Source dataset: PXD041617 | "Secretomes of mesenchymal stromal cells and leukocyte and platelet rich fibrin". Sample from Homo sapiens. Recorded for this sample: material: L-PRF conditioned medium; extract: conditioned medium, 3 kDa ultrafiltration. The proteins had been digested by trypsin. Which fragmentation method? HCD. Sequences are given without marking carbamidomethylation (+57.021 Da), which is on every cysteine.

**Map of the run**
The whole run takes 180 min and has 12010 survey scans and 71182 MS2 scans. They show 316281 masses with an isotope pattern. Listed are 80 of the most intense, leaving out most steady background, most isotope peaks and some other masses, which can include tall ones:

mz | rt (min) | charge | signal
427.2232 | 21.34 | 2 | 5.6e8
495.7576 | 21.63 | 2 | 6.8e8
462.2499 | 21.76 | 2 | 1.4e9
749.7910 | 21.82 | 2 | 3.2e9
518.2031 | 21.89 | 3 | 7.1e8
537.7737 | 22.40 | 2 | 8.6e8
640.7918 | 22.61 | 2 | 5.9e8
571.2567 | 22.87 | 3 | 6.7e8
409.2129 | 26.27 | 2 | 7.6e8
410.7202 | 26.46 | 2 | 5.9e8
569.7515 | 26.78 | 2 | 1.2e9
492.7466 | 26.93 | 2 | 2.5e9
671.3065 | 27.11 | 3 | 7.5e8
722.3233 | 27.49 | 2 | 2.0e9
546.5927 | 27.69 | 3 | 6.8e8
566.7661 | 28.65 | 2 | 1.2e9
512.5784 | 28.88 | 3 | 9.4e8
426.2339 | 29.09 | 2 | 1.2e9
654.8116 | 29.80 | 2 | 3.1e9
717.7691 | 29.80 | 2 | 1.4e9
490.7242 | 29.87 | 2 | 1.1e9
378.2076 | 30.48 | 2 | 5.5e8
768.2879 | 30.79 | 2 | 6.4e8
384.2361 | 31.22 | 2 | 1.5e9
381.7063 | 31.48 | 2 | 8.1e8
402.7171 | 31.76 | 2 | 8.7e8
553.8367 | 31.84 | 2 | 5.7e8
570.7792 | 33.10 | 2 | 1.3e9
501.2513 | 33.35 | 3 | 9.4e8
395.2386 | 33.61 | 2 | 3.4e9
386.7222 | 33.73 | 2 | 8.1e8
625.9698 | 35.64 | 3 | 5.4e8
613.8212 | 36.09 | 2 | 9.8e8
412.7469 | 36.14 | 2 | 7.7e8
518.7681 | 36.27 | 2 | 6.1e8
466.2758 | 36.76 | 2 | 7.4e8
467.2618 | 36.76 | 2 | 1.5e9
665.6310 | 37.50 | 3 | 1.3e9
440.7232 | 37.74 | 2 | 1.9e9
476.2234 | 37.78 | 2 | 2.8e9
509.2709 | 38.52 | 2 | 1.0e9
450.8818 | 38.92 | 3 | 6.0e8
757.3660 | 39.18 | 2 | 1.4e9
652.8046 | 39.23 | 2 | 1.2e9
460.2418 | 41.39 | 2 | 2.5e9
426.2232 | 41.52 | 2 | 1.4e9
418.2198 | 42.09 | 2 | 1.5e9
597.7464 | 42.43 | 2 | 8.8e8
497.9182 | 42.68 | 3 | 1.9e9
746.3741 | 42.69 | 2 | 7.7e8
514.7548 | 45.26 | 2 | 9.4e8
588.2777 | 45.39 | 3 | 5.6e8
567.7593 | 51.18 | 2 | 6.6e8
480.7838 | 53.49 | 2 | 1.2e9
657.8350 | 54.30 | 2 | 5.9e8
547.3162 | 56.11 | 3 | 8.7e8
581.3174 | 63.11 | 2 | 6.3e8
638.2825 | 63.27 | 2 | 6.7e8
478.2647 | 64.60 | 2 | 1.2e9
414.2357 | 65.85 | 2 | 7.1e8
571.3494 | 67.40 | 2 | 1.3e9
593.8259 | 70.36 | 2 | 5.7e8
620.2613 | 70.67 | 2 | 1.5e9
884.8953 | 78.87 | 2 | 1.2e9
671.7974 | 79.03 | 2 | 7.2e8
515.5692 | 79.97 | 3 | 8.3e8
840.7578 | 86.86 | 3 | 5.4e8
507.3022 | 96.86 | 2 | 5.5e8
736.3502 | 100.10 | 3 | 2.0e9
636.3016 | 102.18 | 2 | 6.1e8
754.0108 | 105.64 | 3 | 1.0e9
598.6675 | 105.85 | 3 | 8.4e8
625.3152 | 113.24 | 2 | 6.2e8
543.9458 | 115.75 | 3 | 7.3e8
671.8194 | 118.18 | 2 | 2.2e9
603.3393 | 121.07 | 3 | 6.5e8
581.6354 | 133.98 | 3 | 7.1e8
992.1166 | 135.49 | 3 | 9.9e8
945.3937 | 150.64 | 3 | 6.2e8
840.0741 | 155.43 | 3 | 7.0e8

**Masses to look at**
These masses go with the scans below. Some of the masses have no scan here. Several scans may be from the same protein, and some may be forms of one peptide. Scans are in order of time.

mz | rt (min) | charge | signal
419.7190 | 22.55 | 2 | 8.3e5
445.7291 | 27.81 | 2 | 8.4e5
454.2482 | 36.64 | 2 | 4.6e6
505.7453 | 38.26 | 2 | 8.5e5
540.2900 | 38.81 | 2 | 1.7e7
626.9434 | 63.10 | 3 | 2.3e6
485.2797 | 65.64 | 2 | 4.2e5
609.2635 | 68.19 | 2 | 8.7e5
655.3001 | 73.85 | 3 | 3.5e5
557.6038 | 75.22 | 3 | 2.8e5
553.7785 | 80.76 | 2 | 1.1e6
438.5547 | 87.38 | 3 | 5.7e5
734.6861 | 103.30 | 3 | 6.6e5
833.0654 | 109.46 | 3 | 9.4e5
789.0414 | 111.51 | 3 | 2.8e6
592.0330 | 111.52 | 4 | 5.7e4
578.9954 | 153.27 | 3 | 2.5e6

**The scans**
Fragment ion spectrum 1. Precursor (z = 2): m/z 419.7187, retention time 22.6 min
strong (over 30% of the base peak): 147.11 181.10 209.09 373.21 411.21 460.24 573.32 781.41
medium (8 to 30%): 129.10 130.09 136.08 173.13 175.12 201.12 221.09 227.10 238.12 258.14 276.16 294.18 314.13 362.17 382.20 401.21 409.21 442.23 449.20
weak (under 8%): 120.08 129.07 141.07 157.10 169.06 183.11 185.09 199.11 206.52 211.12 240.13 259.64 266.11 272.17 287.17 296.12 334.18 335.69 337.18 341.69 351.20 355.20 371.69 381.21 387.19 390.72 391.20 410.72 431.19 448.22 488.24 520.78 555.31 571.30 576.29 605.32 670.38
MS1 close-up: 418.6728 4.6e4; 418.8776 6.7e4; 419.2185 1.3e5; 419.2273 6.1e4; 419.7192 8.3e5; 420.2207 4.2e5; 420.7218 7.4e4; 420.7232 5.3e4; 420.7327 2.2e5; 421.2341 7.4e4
Peak labels: 147.11: y1 +K, 276.16: y2 +E, 373.21: y3 +P, 460.24: y4 +S, 573.32: y5 +L, 287.17: y5²⁺, 670.38: y6 +P, 335.69: y6²⁺, 781.41: y7 +E[Dehydrated], 391.20: y7²⁺, 169.06: b2 +GE[Dehydrated], 266.11: b3 +P, 129.10: y1-H2O, 130.09: y1-NH3, 258.14: y2-H2O, 355.20: y3-H2O, 442.23: y4-H2O, 555.31: y5-H2O, 382.20: y7-H2O²⁺, 448.22: b5-H2O, 141.07: a2, 238.12: a3, 410.72: precursor-H2O²⁺, 411.21: precursor-NH3²⁺, 157.10: int. SP-CO, 173.13: int. LS-CO, 181.10: int. E[Dehydrated]P-CO, 183.11: int. LS-H2O, 185.09: int. SP, 199.11: int. PE-CO, 201.12: int. LS, 209.09: int. E[Dehydrated]P, 227.10: int. PE, 296.12: int. SPE-H2O, 314.13: int. SPE, 409.21: int. E[Dehydrated]PLS
Putative IDs: {"GE[Dehydrated]PLSPEK": "highly likely, 85%"}

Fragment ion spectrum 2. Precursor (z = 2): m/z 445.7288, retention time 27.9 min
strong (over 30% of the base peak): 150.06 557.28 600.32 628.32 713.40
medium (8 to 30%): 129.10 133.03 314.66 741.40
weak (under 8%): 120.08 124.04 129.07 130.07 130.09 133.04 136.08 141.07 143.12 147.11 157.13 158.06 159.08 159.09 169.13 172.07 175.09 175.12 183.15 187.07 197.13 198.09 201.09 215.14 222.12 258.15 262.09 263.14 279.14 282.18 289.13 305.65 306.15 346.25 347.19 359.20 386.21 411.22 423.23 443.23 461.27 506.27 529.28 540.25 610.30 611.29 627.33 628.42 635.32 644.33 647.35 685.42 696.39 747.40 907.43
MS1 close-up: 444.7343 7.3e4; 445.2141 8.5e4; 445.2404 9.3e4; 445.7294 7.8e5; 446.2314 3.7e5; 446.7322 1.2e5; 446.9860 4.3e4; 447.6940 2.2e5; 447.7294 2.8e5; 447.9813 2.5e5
Peak labels: 150.06: y1 +M, 263.14: y2 +I, 289.13: b2 +KC, 628.32: b5 +EPI, 314.66: b5²⁺, 741.40: b6 +I, 610.30: b5-H2O, 611.29: b5-NH3, 305.65: b5-H2O²⁺, 306.15: b5-NH3²⁺, 600.32: a5, 713.40: a6, 133.04: immonium C(cam)
Putative IDs: {"KCEPIIM": "more likely than not, 75%"}

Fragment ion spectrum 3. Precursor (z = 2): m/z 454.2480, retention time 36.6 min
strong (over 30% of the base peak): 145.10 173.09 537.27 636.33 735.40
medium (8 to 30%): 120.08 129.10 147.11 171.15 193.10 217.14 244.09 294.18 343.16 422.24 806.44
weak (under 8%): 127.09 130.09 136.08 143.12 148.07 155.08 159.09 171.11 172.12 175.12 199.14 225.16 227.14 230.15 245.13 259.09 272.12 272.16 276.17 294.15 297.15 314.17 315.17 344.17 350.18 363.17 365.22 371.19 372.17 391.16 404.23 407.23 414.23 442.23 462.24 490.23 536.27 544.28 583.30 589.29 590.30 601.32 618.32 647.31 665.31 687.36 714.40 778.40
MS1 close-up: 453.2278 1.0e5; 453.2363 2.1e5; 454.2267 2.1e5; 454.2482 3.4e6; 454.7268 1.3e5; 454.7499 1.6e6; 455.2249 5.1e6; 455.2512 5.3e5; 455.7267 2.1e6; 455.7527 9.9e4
Peak labels: 147.11: y1 +K, 294.18: y2 +F, 365.22: y3 +A, 422.24: y4 +G, 537.27: y5 +D, 636.33: y6 +V, 735.40: y7 +V, 806.44: y8 +A, 173.09: b2 +TA, 272.16: b3 +V, 129.10: y1-H2O, 130.09: y1-NH3, 276.17: y2-H2O, 404.23: y4-H2O, 618.32: y6-H2O, 155.08: b2-H2O, 145.10: a2, 143.12: int. AV-CO, 171.11: int. AV, 171.15: int. VV-CO, 199.14: int. VV, 244.09: int. DGA, 272.12: int. VDG, 314.17: int. VVD, 343.16: int. VDGA, 371.19: int. VVDG, 391.16: int. DGAF, 120.08: immonium F
Putative IDs: {"TAVVDGAFK": "almost certain, 99%"}

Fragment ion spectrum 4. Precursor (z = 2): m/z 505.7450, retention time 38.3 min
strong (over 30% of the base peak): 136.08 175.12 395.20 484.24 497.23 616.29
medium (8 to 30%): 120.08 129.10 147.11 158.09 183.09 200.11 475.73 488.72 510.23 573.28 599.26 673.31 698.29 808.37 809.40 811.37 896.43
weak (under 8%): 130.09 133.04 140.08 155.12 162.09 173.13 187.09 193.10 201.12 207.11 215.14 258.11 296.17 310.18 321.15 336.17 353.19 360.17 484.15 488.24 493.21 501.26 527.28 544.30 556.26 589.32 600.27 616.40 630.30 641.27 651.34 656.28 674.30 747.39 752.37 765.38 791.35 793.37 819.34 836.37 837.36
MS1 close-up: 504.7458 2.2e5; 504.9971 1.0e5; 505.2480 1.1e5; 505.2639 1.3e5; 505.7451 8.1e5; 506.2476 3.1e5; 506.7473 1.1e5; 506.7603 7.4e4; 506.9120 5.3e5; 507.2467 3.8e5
Peak labels: 175.12: y1 +R, 395.20: y3 +GY, 510.23: y4 +D, 641.27: y5 +M, 698.29: y6 +G, 811.37: y7 +L, 200.11: b1 +[Carbamyl]-R, 501.26: b4 +LGM, 616.29: b5 +D, 673.31: b6 +G, 836.37: b7 +Y, 158.09: y1-NH3, 321.15: y2-NH3, 793.37: y7-H2O, 296.17: b2-NH3, 353.19: b3-NH3, 599.26: b5-NH3, 656.28: b6-NH3, 819.34: b7-NH3, 808.37: a7, 497.23: precursor-NH3²⁺, 136.08: immonium Y
Putative IDs: {"[Carbamyl]-RLGMDGYR": "highly likely, 90%"}

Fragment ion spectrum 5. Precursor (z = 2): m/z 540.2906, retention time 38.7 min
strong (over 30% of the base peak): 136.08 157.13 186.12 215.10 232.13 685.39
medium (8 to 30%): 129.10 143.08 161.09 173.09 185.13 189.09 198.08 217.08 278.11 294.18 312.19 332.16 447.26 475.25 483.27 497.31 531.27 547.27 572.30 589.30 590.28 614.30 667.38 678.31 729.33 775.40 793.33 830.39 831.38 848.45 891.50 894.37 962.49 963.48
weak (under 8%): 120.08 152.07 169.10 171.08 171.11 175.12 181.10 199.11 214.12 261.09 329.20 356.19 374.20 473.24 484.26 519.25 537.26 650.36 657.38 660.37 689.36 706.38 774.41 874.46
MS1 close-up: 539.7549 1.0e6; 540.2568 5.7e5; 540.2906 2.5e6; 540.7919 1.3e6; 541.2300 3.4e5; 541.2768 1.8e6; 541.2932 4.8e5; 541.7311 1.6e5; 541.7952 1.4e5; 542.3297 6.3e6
Peak labels: 232.13: y2 +NV, 706.38: y6, 189.09: b2 +ST, 374.20: b4 +GK, 572.30: b6 +PT, 685.39: b7 +L, 848.45: b8 +Y, 962.49: b9 +N, 214.12: y2-H2O, 215.10: y2-NH3, 689.36: y6-NH3, 874.46: y8-NH3, 171.08: b2-H2O, 356.19: b4-H2O, 667.38: b7-H2O, 473.24: b9-NH3²⁺, 161.09: a2, 294.18: int. PTL-H2O, 312.19: int. PTL, 475.25: int. PTLY, 589.30: int. PTLYN, 136.08: immonium Y
Putative IDs: {"STGKPTLYNV": "almost certain, 99%"}

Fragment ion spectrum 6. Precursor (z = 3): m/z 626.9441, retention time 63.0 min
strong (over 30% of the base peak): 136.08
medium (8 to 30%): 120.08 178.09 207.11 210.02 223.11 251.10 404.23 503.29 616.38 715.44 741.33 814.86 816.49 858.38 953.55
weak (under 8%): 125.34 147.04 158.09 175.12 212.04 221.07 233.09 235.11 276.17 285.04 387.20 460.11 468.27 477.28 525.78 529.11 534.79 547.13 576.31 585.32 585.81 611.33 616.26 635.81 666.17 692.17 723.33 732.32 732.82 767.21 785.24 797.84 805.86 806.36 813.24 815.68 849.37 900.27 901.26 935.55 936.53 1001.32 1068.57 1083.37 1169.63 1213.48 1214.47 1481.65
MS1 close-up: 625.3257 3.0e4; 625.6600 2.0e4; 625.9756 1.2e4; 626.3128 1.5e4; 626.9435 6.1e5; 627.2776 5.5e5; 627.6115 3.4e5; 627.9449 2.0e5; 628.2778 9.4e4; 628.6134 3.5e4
Peak labels: no ion series assigned
Putative IDs: unknown

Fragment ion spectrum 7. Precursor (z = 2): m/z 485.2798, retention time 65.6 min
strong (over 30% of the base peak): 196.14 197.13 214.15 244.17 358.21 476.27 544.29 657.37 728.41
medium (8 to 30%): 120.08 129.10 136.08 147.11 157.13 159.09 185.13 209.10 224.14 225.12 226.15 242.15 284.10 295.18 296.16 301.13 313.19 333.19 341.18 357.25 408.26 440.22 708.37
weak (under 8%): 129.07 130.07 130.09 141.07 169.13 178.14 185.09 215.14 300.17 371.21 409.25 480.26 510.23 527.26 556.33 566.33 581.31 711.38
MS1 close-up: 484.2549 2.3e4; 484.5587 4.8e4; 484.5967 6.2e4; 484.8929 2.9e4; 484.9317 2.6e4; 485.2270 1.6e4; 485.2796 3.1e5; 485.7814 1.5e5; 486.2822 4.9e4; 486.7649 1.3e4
Peak labels: 147.11: y1 +K, 244.17: y2 +P, 358.21: y3 +N, 544.29: y4 +W, 657.37: y5 +L, 728.41: y6 +A, 242.15: b2 +QL, 313.19: b3 +A, 129.10: y1-H2O, 130.09: y1-NH3, 226.15: y2-H2O, 341.18: y3-NH3, 527.26: y4-NH3, 711.38: y6-NH3, 224.14: b2-H2O, 225.12: b2-NH3, 295.18: b3-H2O, 296.16: b3-NH3, 408.26: b4-H2O, 409.25: b4-NH3, 708.37: b6-H2O, 214.15: a2, 476.27: precursor-H2O²⁺, 157.13: int. LA-CO, 185.13: int. LA, 300.17: int. LW, 301.13: int. WN, 371.21: int. ALW, 159.09: immonium W
Putative IDs: {"QLALWNPK": "almost certain, 99%"}

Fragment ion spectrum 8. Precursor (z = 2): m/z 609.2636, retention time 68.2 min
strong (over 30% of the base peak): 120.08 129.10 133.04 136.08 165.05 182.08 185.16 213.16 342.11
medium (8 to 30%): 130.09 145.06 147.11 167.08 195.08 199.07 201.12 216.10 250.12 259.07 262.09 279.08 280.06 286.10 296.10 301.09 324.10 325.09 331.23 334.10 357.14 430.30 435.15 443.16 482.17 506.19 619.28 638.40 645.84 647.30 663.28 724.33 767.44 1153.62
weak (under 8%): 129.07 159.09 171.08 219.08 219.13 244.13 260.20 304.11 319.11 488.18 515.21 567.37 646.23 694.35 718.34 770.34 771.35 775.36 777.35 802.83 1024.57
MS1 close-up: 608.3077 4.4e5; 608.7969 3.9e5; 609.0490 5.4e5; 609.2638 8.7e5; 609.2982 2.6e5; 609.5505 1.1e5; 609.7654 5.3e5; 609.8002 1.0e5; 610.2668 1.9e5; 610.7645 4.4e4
Peak labels: 182.08: y1 +Y, 342.11: y2 +C, 443.16: y3 +T, 213.16: b2 +LV, 647.30: b6, 718.34: b7 +A, 775.36: b8 +G, 324.10: y2-H2O, 482.17: y4-H2O, 185.16: a2, 286.10: int. SDT-H2O, 301.09: int. GTC-H2O, 304.11: int. SDT, 319.11: int. GTC, 334.10: int. MSD, 435.15: int. MSDT, 133.04: immonium C(cam), 136.08: immonium Y
Putative IDs: {"LVMSDTAGTCY": "almost certain, 99%"}

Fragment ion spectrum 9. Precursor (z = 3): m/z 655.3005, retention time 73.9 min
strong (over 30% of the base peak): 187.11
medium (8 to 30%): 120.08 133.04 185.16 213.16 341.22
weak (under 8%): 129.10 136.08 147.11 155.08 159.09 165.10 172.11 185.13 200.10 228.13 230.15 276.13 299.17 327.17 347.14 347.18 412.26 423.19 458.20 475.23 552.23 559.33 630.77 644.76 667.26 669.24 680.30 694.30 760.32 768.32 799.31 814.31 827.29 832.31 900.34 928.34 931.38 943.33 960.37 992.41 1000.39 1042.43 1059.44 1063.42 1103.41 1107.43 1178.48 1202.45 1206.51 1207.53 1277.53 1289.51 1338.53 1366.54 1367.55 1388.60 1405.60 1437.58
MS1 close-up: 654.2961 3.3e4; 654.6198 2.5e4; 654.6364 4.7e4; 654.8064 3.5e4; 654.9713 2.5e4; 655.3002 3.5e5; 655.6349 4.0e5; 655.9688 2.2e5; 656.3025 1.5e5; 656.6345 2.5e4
Peak labels: 187.11: y2 +PA, 347.14: y3 +C, 213.16: b2 +LV, 341.22: b3 +Q, 412.26: b4 +A, 559.33: b5 +F, 694.30: y12-H2O²⁺, 768.32: y13-NH3²⁺, 185.16: a2, 172.11: int. QA-CO, 200.10: int. QA, 228.13: int. VQ, 276.13: int. FQ, 299.17: int. VQA, 475.23: int. QAFQ, 120.08: immonium F, 133.04: immonium C(cam), 136.08: immonium Y
Putative IDs: {"LVQAFQYTDEHGEVCPA": "highly likely, 90%"}

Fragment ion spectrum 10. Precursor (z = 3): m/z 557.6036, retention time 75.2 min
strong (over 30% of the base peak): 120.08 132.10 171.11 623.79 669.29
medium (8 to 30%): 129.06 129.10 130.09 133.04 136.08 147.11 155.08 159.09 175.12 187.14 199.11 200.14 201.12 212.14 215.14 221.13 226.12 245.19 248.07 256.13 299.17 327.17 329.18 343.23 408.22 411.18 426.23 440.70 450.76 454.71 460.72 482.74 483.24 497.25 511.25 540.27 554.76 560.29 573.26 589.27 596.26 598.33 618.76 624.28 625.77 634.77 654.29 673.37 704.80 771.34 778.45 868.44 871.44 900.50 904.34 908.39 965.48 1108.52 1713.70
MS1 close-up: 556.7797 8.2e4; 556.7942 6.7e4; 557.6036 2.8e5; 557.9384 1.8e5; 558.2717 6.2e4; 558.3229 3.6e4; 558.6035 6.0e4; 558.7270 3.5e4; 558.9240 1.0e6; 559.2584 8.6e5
Peak labels: 132.10: y1 +L, 245.19: y2 +L, 199.11: b2 +TP, 256.13: b3 +G, 327.17: b4 +A, 426.23: b5 +V, 771.34: b8 +NAC, 454.71: b9²⁺ +H, 511.25: b10²⁺ +L, 1108.52: b11 +S, 554.76: b11²⁺, 634.77: b12²⁺ +C, 408.22: b5-H2O, 625.77: b12-H2O²⁺, 669.29: b13-H2O²⁺, 704.80: b14-H2O²⁺, 171.11: a2, 299.17: a4, 226.12: int. PGA, 411.18: int. CHL, 133.04: immonium C(cam)
Putative IDs: {"TPGAVNACHLSCSALL": "almost certain, 99%"}

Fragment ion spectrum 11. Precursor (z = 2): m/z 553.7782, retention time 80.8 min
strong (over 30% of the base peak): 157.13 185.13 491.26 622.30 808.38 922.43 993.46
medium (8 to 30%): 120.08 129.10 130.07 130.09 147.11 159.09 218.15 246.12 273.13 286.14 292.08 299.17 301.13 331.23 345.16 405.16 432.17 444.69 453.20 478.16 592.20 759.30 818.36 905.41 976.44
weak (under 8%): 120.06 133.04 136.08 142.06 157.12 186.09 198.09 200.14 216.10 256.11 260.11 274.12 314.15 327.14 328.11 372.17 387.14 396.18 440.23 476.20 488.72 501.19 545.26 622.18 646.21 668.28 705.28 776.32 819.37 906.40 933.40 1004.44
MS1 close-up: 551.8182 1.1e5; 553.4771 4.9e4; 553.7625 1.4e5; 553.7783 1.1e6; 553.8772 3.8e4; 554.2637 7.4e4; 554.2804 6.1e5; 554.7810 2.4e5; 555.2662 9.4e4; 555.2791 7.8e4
Peak labels: 147.11: y1 +K, 218.15: y2 +A, 331.23: y3 +L, 491.26: y4 +C, 622.30: y5 +M, 808.38: y6 +W, 922.43: y7 +N, 993.46: y8 +A, 185.13: b2 +LA, 299.17: b3 +N, 776.32: b6 +WMC, 129.10: y1-H2O, 130.09: y1-NH3, 200.14: y2-H2O, 396.18: y6-NH3²⁺, 453.20: y7-NH3²⁺, 976.44: y8-NH3, 488.72: y8-NH3²⁺, 759.30: b6-NH3, 157.13: a2, 545.26: precursor-NH3²⁺, 186.09: int. AN, 246.12: int. CL-CO, 273.13: int. NW-CO, 274.12: int. CL, 292.08: int. MC, 301.13: int. NW, 345.16: int. CLA, 372.17: int. ANW, 405.16: int. MCL, 432.17: int. NWM, 476.20: int. MCLA, 478.16: int. WMC, 592.20: int. NWMC, 133.04: immonium C(cam), 159.09: immonium W
Putative IDs: {"LANWMCLAK": "almost certain, 99%"}

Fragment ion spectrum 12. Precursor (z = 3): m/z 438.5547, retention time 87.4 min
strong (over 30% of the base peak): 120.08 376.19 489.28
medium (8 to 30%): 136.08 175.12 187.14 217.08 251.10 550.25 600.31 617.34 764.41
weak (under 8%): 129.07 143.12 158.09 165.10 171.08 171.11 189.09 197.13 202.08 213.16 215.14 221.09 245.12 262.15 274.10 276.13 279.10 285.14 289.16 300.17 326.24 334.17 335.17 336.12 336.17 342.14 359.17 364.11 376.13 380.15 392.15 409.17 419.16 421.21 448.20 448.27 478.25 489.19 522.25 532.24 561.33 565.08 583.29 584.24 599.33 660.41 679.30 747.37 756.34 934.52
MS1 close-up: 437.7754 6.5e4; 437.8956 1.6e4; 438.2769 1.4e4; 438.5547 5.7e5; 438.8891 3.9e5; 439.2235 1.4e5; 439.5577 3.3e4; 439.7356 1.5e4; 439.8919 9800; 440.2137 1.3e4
Peak labels: 175.12: y1 +R, 262.15: y2 +S, 376.19: y3 +N, 489.28: y4 +I, 617.34: y5 +Q, 764.41: y6 +F, 934.52: y8 +GI, 217.08: b2 +TD, 380.15: b3 +Y, 550.25: b5 +GI, 158.09: y1-NH3, 245.12: y2-NH3, 359.17: y3-NH3, 599.33: y5-H2O, 600.31: y5-NH3, 300.17: y5-H2O²⁺, 747.37: y6-NH3, 419.16: b4-H2O, 532.24: b5-H2O, 679.30: b6-H2O, 189.09: a2, 522.25: a5, 143.12: int. GI-CO, 171.11: int. GI, 202.08: int. NS, 221.09: int. YG, 251.10: int. DY-CO, 276.13: int. FQ, 279.10: int. DY, 334.17: int. YGI, 336.12: int. DYG, 120.08: immonium F, 136.08: immonium Y
Putative IDs: {"TDYGIFQINSR": "almost certain, 99%"}

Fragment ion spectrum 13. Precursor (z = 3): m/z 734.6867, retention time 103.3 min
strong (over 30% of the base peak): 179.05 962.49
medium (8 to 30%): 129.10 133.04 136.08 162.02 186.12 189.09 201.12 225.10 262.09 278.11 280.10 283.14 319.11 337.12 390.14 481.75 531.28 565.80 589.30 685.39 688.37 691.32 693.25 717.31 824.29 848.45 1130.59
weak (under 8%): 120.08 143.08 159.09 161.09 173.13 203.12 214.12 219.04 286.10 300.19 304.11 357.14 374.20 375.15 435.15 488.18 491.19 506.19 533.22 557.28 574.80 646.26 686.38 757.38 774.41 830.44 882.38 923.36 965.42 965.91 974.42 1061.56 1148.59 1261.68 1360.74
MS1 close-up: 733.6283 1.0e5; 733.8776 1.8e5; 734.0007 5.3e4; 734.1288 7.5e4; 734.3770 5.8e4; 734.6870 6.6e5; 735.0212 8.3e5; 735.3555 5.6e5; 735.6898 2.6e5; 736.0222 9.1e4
Relative to scan 5, the neutral mass is about 1122.47 Da heavier. Shared peaks include that scan's b2, b4, b7, b8 and b9.
Peak labels: 179.05: y1 +C, 280.10: y2 +T, 337.12: y3 +G, 189.09: b2 +ST, 374.20: b4 +GK, 685.39: b7 +PTL, 848.45: b8 +Y, 962.49: b9 +N, 481.75: b9²⁺, 1061.56: b10 +V, 531.28: b10²⁺, 1148.59: b11 +S, 574.80: b11²⁺, 1261.68: b12 +L, 1360.74: b13 +V, 262.09: y2-H2O, 319.11: y3-H2O, 390.14: y4-H2O, 491.19: y5-H2O, 693.25: y7-H2O, 824.29: y8-H2O, 923.36: y9-H2O, 830.44: b8-H2O, 1130.59: b11-H2O, 565.80: b11-H2O²⁺, 161.09: a2, 173.13: int. SL-CO, 186.12: int. GK, 201.12: int. SL, 214.12: int. NV, 278.11: int. YN, 286.10: int. SDT-H2O, 300.19: int. VSL, 304.11: int. SDT, 375.15: int. SDTA, 435.15: int. MSDT, 589.30: int. PTLYN, 688.37: int. PTLYNV, 133.04: immonium C(cam), 136.08: immonium Y
Putative IDs: {"STGKPTLYNVSLVMSDTAGTC": "almost certain, 99%"}

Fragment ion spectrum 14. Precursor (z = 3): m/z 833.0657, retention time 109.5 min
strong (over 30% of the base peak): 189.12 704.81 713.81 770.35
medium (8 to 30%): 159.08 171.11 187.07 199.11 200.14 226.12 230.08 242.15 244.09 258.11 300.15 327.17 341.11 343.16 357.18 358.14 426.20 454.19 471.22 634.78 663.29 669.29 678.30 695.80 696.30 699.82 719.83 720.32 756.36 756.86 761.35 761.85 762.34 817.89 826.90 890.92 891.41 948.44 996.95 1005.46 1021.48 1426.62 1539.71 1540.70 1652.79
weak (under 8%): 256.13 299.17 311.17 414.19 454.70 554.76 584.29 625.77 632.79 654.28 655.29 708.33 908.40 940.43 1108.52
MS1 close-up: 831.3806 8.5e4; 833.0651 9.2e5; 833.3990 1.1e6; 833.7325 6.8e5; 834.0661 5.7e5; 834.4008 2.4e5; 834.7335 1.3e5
Relative to scan 10, the neutral mass is about 826.39 Da heavier. Recurring here: scan 10's b2, b3, b4, b9²⁺, b11, b11²⁺ and b12²⁺.
Peak labels: 189.12: y2 +AV, 199.11: b2 +TP, 256.13: b3 +G, 327.17: b4 +A, 908.40: b9, 454.70: b9²⁺, 1021.48: b10 +L, 1108.52: b11 +S, 554.76: b11²⁺, 634.78: b12²⁺ +C, 678.30: b13²⁺ +S, 1426.62: b14 +A, 713.81: b14²⁺, 1539.71: b15 +L, 770.35: b15²⁺, 1652.79: b16 +L, 826.90: b16²⁺, 890.92: b17²⁺ +Q, 948.44: b18²⁺ +D, 1005.46: b19²⁺ +N, 357.18: y4-H2O, 625.77: b12-H2O²⁺, 669.29: b13-H2O²⁺, 704.81: b14-H2O²⁺, 761.35: b15-H2O²⁺, 761.85: b15-NH3²⁺, 817.89: b16-H2O²⁺, 996.95: b19-NH3²⁺, 171.11: a2, 299.17: a4, 159.08: int. SA, 187.07: int. AD, 226.12: int. PGA, 230.08: int. DN, 242.15: int. LQ, 244.09: int. QD, 258.11: int. ADA, 300.15: int. IAD, 343.16: int. DNI, 358.14: int. QDN, 471.22: int. LQDN
Putative IDs: {"TPGAVNACHLSCSALLQDNIADAV": "almost certain, 99%"}

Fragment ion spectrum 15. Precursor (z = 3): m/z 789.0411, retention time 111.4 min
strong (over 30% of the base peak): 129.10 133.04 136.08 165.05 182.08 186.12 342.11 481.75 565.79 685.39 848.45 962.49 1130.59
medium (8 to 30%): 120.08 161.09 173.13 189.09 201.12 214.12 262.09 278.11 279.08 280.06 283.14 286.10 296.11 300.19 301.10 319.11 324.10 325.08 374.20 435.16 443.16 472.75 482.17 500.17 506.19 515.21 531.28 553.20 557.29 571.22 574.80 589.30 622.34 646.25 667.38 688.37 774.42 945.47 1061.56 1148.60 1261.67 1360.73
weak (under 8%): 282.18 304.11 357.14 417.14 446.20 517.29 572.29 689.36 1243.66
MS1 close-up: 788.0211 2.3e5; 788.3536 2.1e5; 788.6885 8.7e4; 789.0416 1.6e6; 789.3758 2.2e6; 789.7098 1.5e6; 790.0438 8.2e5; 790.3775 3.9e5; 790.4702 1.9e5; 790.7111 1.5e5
Relative to scan 13, this peptide measures about 163.06 Da heavier. Shared peaks include that scan's b9, b9²⁺, b10, b10²⁺, b11, b11²⁺, b12 and b13. Shifted by that mass: scan 13's y1 to 342.11 (y2 here), y2 to 443.16 (y3 here), y3 to 500.17 (y4 here).
Peak labels: 182.08: y1 +Y, 342.11: y2 +C, 443.16: y3 +T, 500.17: y4 +G, 571.22: y5 +A, 189.09: b2 +ST, 374.20: b4 +GK, 685.39: b7 +PTL, 848.45: b8 +Y, 962.49: b9 +N, 481.75: b9²⁺, 1061.56: b10 +V, 531.28: b10²⁺, 1148.60: b11 +S, 574.80: b11²⁺, 1261.67: b12 +L, 1360.73: b13 +V, 324.10: y2-H2O, 482.17: y4-H2O, 553.20: y5-H2O, 667.38: b7-H2O, 945.47: b9-NH3, 472.75: b9-H2O²⁺, 1130.59: b11-H2O, 565.79: b11-H2O²⁺, 1243.66: b12-H2O, 622.34: b12-H2O²⁺, 161.09: a2, 173.13: int. SL-CO, 186.12: int. GK, 201.12: int. SL, 214.12: int. NV, 262.09: int. TC, 278.11: int. YN, 282.18: int. VSL-H2O, 286.10: int. SDT-H2O, 300.19: int. VSL, 301.10: int. GTC-H2O, 304.11: int. SDT, 319.11: int. GTC, 589.30: int. PTLYN, 688.37: int. PTLYNV, 133.04: immonium C(cam), 136.08: immonium Y
Putative IDs: {"STGKPTLYNVSLVMSDTAGTCY": "almost certain, 99%"}

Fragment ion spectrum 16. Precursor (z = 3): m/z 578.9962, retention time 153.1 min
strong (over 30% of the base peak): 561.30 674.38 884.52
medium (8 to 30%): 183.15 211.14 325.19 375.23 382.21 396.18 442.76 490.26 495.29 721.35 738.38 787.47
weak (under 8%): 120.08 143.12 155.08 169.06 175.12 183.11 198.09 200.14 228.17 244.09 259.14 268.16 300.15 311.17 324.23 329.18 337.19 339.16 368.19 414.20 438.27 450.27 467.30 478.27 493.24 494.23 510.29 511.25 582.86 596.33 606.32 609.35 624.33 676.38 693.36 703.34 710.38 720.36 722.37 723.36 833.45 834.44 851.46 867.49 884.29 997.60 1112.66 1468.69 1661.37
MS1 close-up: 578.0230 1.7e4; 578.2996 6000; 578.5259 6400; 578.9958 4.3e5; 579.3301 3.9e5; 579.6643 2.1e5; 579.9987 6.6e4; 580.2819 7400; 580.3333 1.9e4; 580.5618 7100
Peak labels: 175.12: y1 +R, 375.23: y3 +VT, 490.26: y4 +D, 561.30: y5 +A, 674.38: y6 +L, 787.47: y7 +L, 884.52: y8 +P, 442.76: y8²⁺, 997.60: y9 +I, 244.09: b3 +EGG, 414.20: b5 +LG, 511.25: b6 +P, 624.33: b7 +L, 738.38: b8 +N, 851.46: b9 +I, 259.14: y2-NH3, 329.18: y6-NH3²⁺, 867.49: y8-NH3, 169.06: b2-H2O, 339.16: b4-H2O, 396.18: b5-H2O, 493.24: b6-H2O, 606.32: b7-H2O, 720.36: b8-H2O, 721.35: b8-NH3, 833.45: b9-H2O, 834.44: b9-NH3, 710.38: a8, 155.08: int. GP, 183.15: int. PL-CO, 211.14: int. PL, 268.16: int. LGP, 300.15: int. LAD, 324.23: int. IPL, 325.19: int. PLN, 382.21: int. GPLN, 438.27: int. PLNI, 510.29: int. PLLAD
Putative IDs: {"EGGLGPLNIPLLADVTR": "almost certain, 99%"}

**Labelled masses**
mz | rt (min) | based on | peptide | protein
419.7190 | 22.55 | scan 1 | GE[Dehydrated]PLSPEK | Immunoglobulin mu heavy chain (P0DOX6)
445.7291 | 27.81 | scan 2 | KCEPIIM (uncertain) | CORO1C (or a close relative), if the peptide is right
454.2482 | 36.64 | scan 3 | TAVVDGAFK | PRDX2
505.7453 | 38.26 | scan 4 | [Carbamyl]-RLGMDGYR | LYZ
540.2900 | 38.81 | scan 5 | STGKPTLYNV | Immunoglobulin mu heavy chain (P0DOX6)
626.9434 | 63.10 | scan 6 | not assigned | -
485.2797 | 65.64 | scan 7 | QLALWNPK | CORO1C
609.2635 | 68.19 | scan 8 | LVMSDTAGTCY | Immunoglobulin mu heavy chain (P0DOX6)
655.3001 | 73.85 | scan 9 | LVQAFQYTDEHGEVCPA | PRDX2
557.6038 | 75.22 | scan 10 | TPGAVNACHLSCSALL | LYZ
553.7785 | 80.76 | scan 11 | LANWMCLAK | LYZ
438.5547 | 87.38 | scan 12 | TDYGIFQINSR | LYZ
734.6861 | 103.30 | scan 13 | STGKPTLYNVSLVMSDTAGTC | Immunoglobulin mu heavy chain (P0DOX6)
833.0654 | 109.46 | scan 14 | TPGAVNACHLSCSALLQDNIADAV | LYZ
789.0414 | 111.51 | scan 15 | STGKPTLYNVSLVMSDTAGTCY | Immunoglobulin mu heavy chain (P0DOX6)
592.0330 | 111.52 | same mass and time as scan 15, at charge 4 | STGKPTLYNVSLVMSDTAGTCY | Immunoglobulin mu heavy chain (P0DOX6)
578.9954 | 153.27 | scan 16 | EGGLGPLNIPLLADVTR | PRDX2

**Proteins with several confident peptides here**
- Scans 1, 5, 8, 13 and 15: 5 peptides of Immunoglobulin mu heavy chain (P0DOX6). These scans cover residues 492-499 and 555-576 of its 576 residues.
- Scans 3, 9 and 16: 3 peptides of Peroxiredoxin-2 (PRDX2, P32119). These scans cover residues 18-26, 93-109 and 158-174 of its 198 residues.
- Scans 4, 10, 11, 12 and 14: 5 peptides of Lysozyme C (LYZ, P61626). These scans cover residues 32-39, 43-51, 70-80 and 88-111 of its 148 residues.